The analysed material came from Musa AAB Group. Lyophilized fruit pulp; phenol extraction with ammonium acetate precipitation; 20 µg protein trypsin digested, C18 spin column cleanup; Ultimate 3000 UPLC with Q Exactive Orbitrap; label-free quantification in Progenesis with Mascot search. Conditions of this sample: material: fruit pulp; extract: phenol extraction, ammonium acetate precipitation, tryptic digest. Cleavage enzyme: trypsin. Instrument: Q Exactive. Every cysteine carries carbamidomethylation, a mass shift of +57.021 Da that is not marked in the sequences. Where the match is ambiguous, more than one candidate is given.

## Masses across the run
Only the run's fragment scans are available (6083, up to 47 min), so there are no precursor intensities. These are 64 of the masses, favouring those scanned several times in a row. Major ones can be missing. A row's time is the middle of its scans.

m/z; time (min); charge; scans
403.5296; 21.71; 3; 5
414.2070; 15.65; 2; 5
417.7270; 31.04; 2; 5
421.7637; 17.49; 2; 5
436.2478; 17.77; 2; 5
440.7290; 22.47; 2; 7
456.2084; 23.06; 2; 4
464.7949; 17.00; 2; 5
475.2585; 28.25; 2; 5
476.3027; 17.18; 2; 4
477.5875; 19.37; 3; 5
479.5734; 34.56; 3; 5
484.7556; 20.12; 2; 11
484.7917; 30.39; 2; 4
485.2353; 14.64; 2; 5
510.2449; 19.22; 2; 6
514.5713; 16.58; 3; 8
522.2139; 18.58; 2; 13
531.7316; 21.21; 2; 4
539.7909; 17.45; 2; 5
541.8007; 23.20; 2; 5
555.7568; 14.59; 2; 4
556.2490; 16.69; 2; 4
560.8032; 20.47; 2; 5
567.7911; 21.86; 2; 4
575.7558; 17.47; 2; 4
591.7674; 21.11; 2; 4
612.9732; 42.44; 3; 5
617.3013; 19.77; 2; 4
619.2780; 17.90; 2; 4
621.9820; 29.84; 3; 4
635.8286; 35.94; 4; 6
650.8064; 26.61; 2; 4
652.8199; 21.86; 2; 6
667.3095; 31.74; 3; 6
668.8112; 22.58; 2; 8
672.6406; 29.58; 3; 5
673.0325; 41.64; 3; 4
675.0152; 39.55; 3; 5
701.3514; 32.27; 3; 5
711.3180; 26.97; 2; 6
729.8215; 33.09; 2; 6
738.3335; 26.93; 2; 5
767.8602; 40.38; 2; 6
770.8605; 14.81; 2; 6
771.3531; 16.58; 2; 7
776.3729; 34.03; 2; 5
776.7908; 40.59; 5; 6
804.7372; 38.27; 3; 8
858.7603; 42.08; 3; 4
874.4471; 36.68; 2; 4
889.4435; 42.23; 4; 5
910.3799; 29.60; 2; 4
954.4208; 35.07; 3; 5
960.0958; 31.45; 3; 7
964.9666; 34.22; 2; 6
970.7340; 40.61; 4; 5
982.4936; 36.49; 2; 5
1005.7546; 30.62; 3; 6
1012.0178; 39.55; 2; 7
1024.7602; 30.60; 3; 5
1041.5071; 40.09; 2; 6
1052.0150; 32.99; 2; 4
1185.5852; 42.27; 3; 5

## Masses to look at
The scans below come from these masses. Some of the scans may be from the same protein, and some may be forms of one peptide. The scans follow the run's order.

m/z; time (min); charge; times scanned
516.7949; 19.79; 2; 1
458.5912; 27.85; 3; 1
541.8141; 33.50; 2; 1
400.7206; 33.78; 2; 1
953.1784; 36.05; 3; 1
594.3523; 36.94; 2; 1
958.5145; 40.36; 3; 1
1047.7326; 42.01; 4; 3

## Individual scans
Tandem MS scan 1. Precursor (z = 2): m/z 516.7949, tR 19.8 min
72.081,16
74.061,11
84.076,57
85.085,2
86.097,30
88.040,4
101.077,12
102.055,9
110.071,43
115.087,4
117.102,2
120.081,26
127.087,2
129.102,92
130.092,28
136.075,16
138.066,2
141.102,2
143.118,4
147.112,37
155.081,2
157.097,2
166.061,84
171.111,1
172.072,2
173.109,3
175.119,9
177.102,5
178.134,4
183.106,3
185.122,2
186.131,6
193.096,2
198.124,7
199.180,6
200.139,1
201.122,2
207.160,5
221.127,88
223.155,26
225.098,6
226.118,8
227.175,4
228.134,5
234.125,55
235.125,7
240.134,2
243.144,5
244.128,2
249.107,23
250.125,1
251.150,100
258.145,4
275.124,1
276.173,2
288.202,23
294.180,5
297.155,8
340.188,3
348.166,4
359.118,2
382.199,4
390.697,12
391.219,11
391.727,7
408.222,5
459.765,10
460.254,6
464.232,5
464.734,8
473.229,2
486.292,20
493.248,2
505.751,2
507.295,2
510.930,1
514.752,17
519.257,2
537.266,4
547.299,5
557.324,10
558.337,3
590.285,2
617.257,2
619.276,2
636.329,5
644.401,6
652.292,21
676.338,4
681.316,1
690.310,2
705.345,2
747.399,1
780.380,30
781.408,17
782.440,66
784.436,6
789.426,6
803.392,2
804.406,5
Candidates, best first:
1. IHPQAPLEK: highly likely, 95%
Source protein: S-(hydroxymethyl)glutathione dehydrogenase (GSMUA_131600.1, A0A804ITT1, Musa acuminata)
Interpreted peaks: 86.097 [immonium L/I]; 102.055 [immonium E]; 110.071 [immonium H]; 129.102 [y_1-H2O+]; 147.112 [y_1+]; 223.155 [a_2+]; 251.150 [b_2+]; 258.145 [y_2-H2O+]; 297.155 [int. PQA]; 340.188 [int. PLE]; 391.727 [y_7++]; 460.254 [y_8++]; 486.292 [y_4+]; 507.295 [int. PQAPL]; 547.299 [b_5+]; 557.324 [y_5+]; 782.440 [y_7+]

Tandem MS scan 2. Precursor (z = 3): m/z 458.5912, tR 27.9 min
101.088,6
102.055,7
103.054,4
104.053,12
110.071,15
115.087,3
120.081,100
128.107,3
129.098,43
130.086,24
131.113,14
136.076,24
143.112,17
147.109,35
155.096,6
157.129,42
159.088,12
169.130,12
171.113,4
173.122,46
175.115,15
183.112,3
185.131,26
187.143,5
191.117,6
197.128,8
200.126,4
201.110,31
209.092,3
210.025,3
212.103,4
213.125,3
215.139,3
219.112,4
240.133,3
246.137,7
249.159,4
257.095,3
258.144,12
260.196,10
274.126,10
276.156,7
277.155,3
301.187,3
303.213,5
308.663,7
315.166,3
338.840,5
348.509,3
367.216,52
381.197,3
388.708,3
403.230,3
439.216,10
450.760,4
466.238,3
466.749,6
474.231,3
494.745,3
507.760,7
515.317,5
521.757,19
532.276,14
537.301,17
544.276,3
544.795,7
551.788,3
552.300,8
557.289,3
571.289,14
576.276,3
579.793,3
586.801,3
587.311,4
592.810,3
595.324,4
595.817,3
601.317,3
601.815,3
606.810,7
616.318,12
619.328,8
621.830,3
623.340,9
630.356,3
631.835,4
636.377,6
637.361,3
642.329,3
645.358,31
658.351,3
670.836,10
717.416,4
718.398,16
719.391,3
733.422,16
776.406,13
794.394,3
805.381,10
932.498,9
Candidates, best first:
1. LATGVGVMLNDRK: almost certain, 99%
Source protein: S-(hydroxymethyl)glutathione dehydrogenase (GSMUA_131600.1, A0A804ITT1, Musa acuminata)
Interpreted peaks: 104.053 [immonium M]; 130.086 [y_1-NH3+]; 185.131 [b_2+]; 201.110 [y_3-NH3++]; 303.213 [y_2+]; 388.708 [y_6++]; 466.749 [y_8++]; 532.276 [y_4+]; 544.795 [y_10++]; 586.801 [y_11-NH3++]; 595.324 [y_11++]; 621.830 [y_12-H2O++]; 645.358 [y_5+]; 776.406 [y_6+]; 932.498 [y_8+]

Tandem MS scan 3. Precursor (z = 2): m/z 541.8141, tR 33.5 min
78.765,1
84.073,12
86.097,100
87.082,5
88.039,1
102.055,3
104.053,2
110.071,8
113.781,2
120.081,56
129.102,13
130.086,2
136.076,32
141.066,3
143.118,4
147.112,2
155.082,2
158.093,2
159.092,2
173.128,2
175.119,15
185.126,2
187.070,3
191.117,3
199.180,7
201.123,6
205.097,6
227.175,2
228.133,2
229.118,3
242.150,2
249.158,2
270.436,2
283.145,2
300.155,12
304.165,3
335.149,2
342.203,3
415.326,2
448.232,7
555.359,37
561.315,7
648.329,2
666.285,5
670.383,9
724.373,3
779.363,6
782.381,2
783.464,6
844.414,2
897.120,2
Candidates, best first:
1. ADILDPALVR: more likely than not, 75%
Source protein: (wild Malaysian banana) hypothetical protein (GSMUA_256660.1, A0A804J0S9, Musa acuminata), if the peptide is right
Interpreted peaks: 86.097 [immonium L/I]; 88.039 [immonium D]; 158.093 [y_1-NH3+]; 175.119 [y_1+]; 185.126 [int. AL]; 187.070 [b_2+]; 199.180 [int. IL-CO]; 201.123 [int. DI-CO]; 227.175 [int. IL]; 229.118 [int. DI]; 300.155 [b_3+]; 342.203 [int. DIL]; 555.359 [y_5+]; 670.383 [y_6+]; 783.464 [y_7+]

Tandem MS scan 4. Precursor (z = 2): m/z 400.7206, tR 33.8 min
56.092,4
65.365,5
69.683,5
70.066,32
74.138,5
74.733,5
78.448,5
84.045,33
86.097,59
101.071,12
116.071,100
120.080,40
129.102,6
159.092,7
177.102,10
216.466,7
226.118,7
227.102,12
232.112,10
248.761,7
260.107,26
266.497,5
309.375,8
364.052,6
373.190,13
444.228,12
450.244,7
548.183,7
Candidates, best first:
1. CVLALQP: almost certain, 98%
Source protein: S-(hydroxymethyl)glutathione dehydrogenase (GSMUA_131600.1, A0A804ITT1, Musa acuminata)
Interpreted peaks: 70.066 [immonium P]; 84.045 [immonium Q-NH3]; 86.097 [immonium L/I]; 101.071 [immonium Q]; 116.071 [y_1+]; 226.118 [y_2-H2O+]; 227.102 [y_2-NH3+]; 232.112 [a_2+]; 260.107 [b_2+]; 373.190 [b_3+]; 444.228 [b_4+]

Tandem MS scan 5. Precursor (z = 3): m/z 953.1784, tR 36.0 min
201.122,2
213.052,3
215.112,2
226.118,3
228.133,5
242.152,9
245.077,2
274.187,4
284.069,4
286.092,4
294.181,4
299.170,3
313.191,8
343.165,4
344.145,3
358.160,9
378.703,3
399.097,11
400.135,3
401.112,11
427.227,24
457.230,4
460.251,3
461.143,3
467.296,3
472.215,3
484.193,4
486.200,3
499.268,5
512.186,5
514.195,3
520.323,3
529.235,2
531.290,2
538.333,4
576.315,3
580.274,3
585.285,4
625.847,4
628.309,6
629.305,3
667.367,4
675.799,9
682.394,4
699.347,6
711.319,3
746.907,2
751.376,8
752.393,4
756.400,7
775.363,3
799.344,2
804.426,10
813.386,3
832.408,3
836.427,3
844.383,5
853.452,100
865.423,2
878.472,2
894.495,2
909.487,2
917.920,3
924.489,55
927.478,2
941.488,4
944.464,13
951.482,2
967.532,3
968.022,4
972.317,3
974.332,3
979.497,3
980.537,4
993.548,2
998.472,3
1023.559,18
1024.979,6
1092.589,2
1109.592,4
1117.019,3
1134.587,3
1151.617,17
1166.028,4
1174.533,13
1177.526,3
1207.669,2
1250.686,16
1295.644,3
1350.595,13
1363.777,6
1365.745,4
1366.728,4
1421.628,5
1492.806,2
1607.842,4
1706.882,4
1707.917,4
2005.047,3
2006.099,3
Candidates, best first:
1. AAVAWEANKPLVIEDVQVAPPQAGEVR: almost certain, 99%
Source protein: S-(hydroxymethyl)glutathione dehydrogenase (GSMUA_131600.1, A0A804ITT1, Musa acuminata)
Interpreted peaks: 226.118 [int. PQ]; 228.133 [int. VQ]; 242.152 [b_3+]; 245.077 [int. ED]; 274.187 [y_2+]; 299.170 [int. QVA]; 313.191 [b_4+]; 344.145 [int. EDV]; 358.160 [int. IED]; 378.703 [y_7++]; 427.227 [y_8++]; 457.230 [int. VIED]; 460.251 [y_4+]; 499.268 [b_5+]; 531.290 [y_5+]; 576.315 [b_11++]; 580.274 [int. PPQAGE]; 625.847 [b_12++]; 628.309 [b_6+]; 667.367 [int. PLVIED]; 682.394 [b_13++]; 699.347 [b_7+]; 746.907 [b_14++]; 756.400 [y_7+]; 804.426 [b_15++]; 813.386 [b_8+]; 836.427 [y_8-NH3+]; 853.452 [y_8+]; 909.487 [b_17-NH3++]; 924.489 [y_9+]; 941.488 [b_9+]; 967.532 [b_18++]; 1023.559 [y_10+]; 1134.587 [b_11-NH3+]; 1151.617 [b_11+]; 1250.686 [b_12+]; 1363.777 [b_13+]; 1492.806 [b_14+]; 1607.842 [b_15+]; 1706.882 [b_16+]; 2005.047 [b_19+]

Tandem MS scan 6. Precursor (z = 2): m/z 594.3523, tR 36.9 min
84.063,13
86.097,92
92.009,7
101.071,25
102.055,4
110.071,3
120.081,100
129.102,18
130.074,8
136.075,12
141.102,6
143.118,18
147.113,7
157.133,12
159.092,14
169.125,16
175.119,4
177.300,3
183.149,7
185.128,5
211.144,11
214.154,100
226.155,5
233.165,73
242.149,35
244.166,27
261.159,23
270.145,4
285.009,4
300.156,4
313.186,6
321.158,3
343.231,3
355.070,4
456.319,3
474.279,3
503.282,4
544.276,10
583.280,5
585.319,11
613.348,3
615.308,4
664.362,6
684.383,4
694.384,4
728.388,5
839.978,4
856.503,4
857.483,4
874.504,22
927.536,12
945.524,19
Candidates, best first:
1. FLADTLALVPK: about even, 60%
Source protein: Eukaryotic translation initiation factor 3 subunit F (GSMUA_247780.1, A0A804KPY4, Musa acuminata), if the peptide is right
Interpreted peaks: 86.097 [immonium L/I]; 120.081 [immonium F]; 129.102 [y_1-H2O+]; 147.113 [y_1+]; 157.133 [int. LA-CO]; 185.128 [int. LA]; 226.155 [y_2-H2O+]; 233.165 [a_2+]; 244.166 [y_2+]; 261.159 [b_2+]; 300.156 [int. LAD]; 343.231 [y_3+]; 456.319 [y_4+]; 856.503 [y_8+]; 927.536 [y_9+]

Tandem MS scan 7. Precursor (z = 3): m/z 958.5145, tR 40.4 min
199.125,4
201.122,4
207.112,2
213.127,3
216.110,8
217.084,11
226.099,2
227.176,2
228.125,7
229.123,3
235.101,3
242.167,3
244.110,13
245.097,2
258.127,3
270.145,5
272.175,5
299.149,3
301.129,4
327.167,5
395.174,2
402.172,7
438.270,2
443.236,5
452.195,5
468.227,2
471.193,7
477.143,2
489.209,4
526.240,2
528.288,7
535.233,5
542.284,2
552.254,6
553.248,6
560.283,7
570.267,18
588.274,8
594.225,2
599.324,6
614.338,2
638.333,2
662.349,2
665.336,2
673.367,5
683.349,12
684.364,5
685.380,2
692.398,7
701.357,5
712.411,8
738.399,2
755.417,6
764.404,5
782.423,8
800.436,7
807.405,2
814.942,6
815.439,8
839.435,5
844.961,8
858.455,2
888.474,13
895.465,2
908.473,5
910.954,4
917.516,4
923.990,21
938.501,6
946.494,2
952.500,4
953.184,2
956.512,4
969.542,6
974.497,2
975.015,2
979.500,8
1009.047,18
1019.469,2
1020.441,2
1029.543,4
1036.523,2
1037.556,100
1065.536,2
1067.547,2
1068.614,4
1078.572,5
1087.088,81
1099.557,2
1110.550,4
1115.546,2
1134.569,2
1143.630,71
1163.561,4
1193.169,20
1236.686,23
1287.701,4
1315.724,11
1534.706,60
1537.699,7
Candidates, best first:
1. GWGTSVIVGVAASGQEISTRPFQLVTGR: highly likely, 90%
Source protein: S-(hydroxymethyl)glutathione dehydrogenase (GSMUA_131600.1, A0A804ITT1, Musa acuminata)
Interpreted peaks: 201.122 [int. IS]; 216.110 [a_2+]; 226.099 [b_2-H2O+]; 244.110 [b_2+]; 301.129 [b_3+]; 402.172 [b_4+]; 471.193 [b_5-H2O+]; 489.209 [b_5+]; 560.283 [a_6+]; 570.267 [b_6-H2O+]; 588.274 [b_6+]; 673.367 [a_7+]; 683.349 [b_7-H2O+]; 701.357 [b_7+]; 782.423 [b_8-H2O+]; 800.436 [b_8+]; 839.435 [b_9-H2O+]; 844.961 [y_15++]; 888.474 [y_16++]; 917.516 [y_8+]; 923.990 [y_17++]; 938.501 [b_10-H2O+]; 952.500 [p-H2O+++]; 956.512 [b_10+]; 1009.047 [y_19++]; 1037.556 [y_20++]; 1078.572 [y_21-NH3++]; 1087.088 [y_21++]; 1143.630 [y_22++]; 1193.169 [y_23++]; 1236.686 [y_24++]; 1315.724 [y_26++]

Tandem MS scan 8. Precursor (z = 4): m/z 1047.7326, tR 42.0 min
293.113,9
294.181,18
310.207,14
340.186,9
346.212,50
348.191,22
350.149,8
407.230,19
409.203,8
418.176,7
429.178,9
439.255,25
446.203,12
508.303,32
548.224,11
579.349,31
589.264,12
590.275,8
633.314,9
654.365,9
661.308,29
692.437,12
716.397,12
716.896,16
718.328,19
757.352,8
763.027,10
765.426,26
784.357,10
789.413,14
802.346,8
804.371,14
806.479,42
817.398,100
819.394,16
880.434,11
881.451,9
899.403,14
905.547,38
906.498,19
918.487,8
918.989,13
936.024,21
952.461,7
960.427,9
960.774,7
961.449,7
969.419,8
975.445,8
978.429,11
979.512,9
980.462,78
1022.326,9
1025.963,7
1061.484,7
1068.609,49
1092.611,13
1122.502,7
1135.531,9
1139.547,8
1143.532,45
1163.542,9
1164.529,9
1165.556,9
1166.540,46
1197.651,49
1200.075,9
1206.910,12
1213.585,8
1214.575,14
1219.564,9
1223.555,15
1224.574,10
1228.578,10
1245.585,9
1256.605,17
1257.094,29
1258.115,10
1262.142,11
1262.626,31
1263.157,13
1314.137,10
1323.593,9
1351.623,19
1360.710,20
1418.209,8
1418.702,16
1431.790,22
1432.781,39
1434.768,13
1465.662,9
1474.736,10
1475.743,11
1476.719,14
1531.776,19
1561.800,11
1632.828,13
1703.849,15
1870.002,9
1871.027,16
Candidates, best first: unidentified

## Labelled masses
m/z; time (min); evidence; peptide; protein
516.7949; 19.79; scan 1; IHPQAPLEK; S-(hydroxymethyl)glutathione dehydrogenase (A0A804ITT1)
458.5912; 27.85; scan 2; LATGVGVMLNDRK; S-(hydroxymethyl)glutathione dehydrogenase (A0A804ITT1)
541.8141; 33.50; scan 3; ADILDPALVR (uncertain); (wild Malaysian banana) hypothetical protein (A0A804J0S9), if the peptide is right
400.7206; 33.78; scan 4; CVLALQP; S-(hydroxymethyl)glutathione dehydrogenase (A0A804ITT1)
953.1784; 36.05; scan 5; AAVAWEANKPLVIEDVQVAPPQAGEVR; S-(hydroxymethyl)glutathione dehydrogenase (A0A804ITT1)
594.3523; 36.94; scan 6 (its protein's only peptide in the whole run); FLADTLALVPK (uncertain); Eukaryotic translation initiation factor 3 subunit F (A0A804KPY4), if the peptide is right (rests on one peptide)
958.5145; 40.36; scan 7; GWGTSVIVGVAASGQEISTRPFQLVTGR; S-(hydroxymethyl)glutathione dehydrogenase (A0A804ITT1)
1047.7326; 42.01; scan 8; unknown; -

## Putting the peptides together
- Scans 1, 2, 4, 5 and 7: 5 peptides of S-(hydroxymethyl)glutathione dehydrogenase (GSMUA_131600.1, A0A804ITT1, Musa acuminata). These scans cover residues 12-38, 118-130, 163-171, 288-315 and 373-379 of its 379 residues.